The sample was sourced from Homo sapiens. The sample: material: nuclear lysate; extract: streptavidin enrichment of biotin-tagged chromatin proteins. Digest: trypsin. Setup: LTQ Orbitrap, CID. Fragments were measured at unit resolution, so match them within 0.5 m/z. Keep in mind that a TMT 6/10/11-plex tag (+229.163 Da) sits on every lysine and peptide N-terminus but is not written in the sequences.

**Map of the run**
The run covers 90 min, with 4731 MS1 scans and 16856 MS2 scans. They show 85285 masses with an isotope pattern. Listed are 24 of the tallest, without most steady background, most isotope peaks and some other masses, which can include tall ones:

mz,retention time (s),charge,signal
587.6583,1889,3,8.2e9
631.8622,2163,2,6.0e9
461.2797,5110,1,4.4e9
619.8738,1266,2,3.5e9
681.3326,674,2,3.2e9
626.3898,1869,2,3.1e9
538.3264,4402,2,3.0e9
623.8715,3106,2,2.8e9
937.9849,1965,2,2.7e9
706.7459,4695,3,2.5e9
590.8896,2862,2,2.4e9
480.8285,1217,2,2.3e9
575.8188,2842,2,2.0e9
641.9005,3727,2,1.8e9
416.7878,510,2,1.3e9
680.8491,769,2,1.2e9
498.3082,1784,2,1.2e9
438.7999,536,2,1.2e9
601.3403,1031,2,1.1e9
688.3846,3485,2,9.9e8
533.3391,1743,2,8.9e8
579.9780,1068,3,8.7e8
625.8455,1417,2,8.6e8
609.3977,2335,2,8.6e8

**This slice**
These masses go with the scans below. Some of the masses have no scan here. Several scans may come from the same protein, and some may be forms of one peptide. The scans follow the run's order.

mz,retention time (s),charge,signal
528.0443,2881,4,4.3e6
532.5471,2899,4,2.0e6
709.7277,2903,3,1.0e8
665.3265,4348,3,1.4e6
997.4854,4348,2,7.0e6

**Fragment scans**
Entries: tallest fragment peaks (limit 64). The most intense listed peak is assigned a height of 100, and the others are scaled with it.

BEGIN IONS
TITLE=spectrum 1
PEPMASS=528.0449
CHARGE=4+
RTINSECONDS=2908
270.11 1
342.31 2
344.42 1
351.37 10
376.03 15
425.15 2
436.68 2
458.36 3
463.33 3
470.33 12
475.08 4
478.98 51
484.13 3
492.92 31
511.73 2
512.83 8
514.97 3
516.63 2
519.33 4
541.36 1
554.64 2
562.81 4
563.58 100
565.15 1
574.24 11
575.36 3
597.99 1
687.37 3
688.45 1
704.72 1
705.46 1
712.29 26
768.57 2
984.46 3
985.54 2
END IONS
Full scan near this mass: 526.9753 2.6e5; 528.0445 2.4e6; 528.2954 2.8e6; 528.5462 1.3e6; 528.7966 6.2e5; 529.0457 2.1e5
Plausible peptides:
  ETNLDS[Dehydrated]LPLVDTHSK (50%)
  ETNLD[Dehydrated]SLPLVDTHSK (35%)
From: Vimentin (VIM, P08670)
Labelled peaks for the leading candidate:
463.33: y2
351.37: y4^2+
458.36: y6^2+
514.97: y7^2+
563.58: y8^2+
712.29: y11^2+
475.08: y11^3+
768.57: y12^2+
574.24: b3
687.37: b4
984.46: b7
492.92: b7^2+
376.03: y8^3+ or y1
575.36: b3 isotope
688.45: b4 isotope
985.54: b7 isotope

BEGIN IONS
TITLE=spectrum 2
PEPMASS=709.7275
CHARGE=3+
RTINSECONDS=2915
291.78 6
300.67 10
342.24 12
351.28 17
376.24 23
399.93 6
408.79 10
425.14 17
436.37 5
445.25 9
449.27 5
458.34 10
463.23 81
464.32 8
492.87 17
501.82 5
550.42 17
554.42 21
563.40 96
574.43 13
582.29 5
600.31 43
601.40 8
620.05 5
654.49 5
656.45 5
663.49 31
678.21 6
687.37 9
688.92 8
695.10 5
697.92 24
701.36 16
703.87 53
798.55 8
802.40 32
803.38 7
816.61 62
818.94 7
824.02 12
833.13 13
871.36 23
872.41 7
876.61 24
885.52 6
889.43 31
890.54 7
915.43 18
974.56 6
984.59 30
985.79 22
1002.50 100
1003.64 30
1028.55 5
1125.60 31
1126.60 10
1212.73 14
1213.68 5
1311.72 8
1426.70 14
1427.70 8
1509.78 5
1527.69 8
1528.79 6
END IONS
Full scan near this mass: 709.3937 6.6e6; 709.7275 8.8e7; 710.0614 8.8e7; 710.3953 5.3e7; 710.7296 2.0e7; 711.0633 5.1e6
Plausible peptides:
  ETNLDSLPLVDTHSK (99%)
From: Vimentin (VIM, P08670)
Labelled peaks:
376.24: y1
463.23: y2
600.31: y3
300.67: y3^2+
701.36: y4
351.28: y4^2+
408.79: y5^2+
915.43: y6
458.34: y6^2+
1028.55: y7
1125.60: y8
563.40: y8^2+
620.05: y9^2+
663.49: y10^2+
687.37: b4
802.40: b5
889.43: b6
1002.50: b7
501.82: b7^2+
550.42: b8^2+
1212.73: b9
1311.72: b10
656.45: b10^2+
1426.70: b11
1527.69: b12
833.13: b13^2+
876.61: b14^2+
582.29: y3-H2O
554.42: y8-H2O^2+
654.49: y10-H2O^2+
871.36: b6-H2O
492.87: b7-H2O^2+
1509.78: b12-H2O
824.02: b13-H2O^2+
445.25: y2-H2O or b6^2+
703.87: precursor-H2O^3+
464.32: y2 isotope
601.40: y3 isotope
803.38: b5 isotope
890.54: b6 isotope
1003.64: b7 isotope
1126.60: y8 isotope
1213.68: b9 isotope
1427.70: b11 isotope
1528.79: b12 isotope

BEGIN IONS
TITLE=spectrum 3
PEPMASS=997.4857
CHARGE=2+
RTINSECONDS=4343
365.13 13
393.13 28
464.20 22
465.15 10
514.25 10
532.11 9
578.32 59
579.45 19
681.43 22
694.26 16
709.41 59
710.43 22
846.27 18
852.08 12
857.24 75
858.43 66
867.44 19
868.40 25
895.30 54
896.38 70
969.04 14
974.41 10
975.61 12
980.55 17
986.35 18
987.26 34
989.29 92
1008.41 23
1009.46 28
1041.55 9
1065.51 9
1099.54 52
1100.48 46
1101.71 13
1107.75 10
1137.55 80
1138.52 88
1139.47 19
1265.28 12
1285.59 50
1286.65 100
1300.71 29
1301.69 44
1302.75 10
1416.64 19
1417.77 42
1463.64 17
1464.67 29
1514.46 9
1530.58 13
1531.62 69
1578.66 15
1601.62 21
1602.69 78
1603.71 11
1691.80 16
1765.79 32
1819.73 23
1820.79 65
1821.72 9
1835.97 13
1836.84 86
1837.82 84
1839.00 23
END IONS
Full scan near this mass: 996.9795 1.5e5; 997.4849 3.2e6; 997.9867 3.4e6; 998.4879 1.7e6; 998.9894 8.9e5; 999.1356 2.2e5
Plausible peptides:
  YANMWLEYYNLER (99%)
From: Spliceosome associated factor 3, U4/U6 recycling protein (SART3, Q15020)
Labelled peaks:
694.26: y5
857.24: y6
986.35: y7
1099.54: y8
1285.59: y9
1416.64: y10
1530.58: y11
1601.62: y12
393.13: b1
464.20: b2
578.32: b3
709.41: b4
895.30: b5
1008.41: b6
1137.55: b7
1300.71: b8
1463.64: b9
1819.73: b12
514.25: y4-NH3
365.13: a1
681.43: a4
867.44: a5
980.55: a6
989.29: precursor-NH3^2+
465.15: b2 isotope
579.45: b3 isotope
710.43: b4 isotope

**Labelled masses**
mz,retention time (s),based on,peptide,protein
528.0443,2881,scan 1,ETNLDS[Dehydrated]LPLVDTHSK (site uncertain),VIM
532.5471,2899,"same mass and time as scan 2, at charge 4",ETNLDSLPLVDTHSK,VIM
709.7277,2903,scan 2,ETNLDSLPLVDTHSK,VIM
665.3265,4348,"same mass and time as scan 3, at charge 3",YANMWLEYYNLER,SART3
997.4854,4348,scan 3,YANMWLEYYNLER,SART3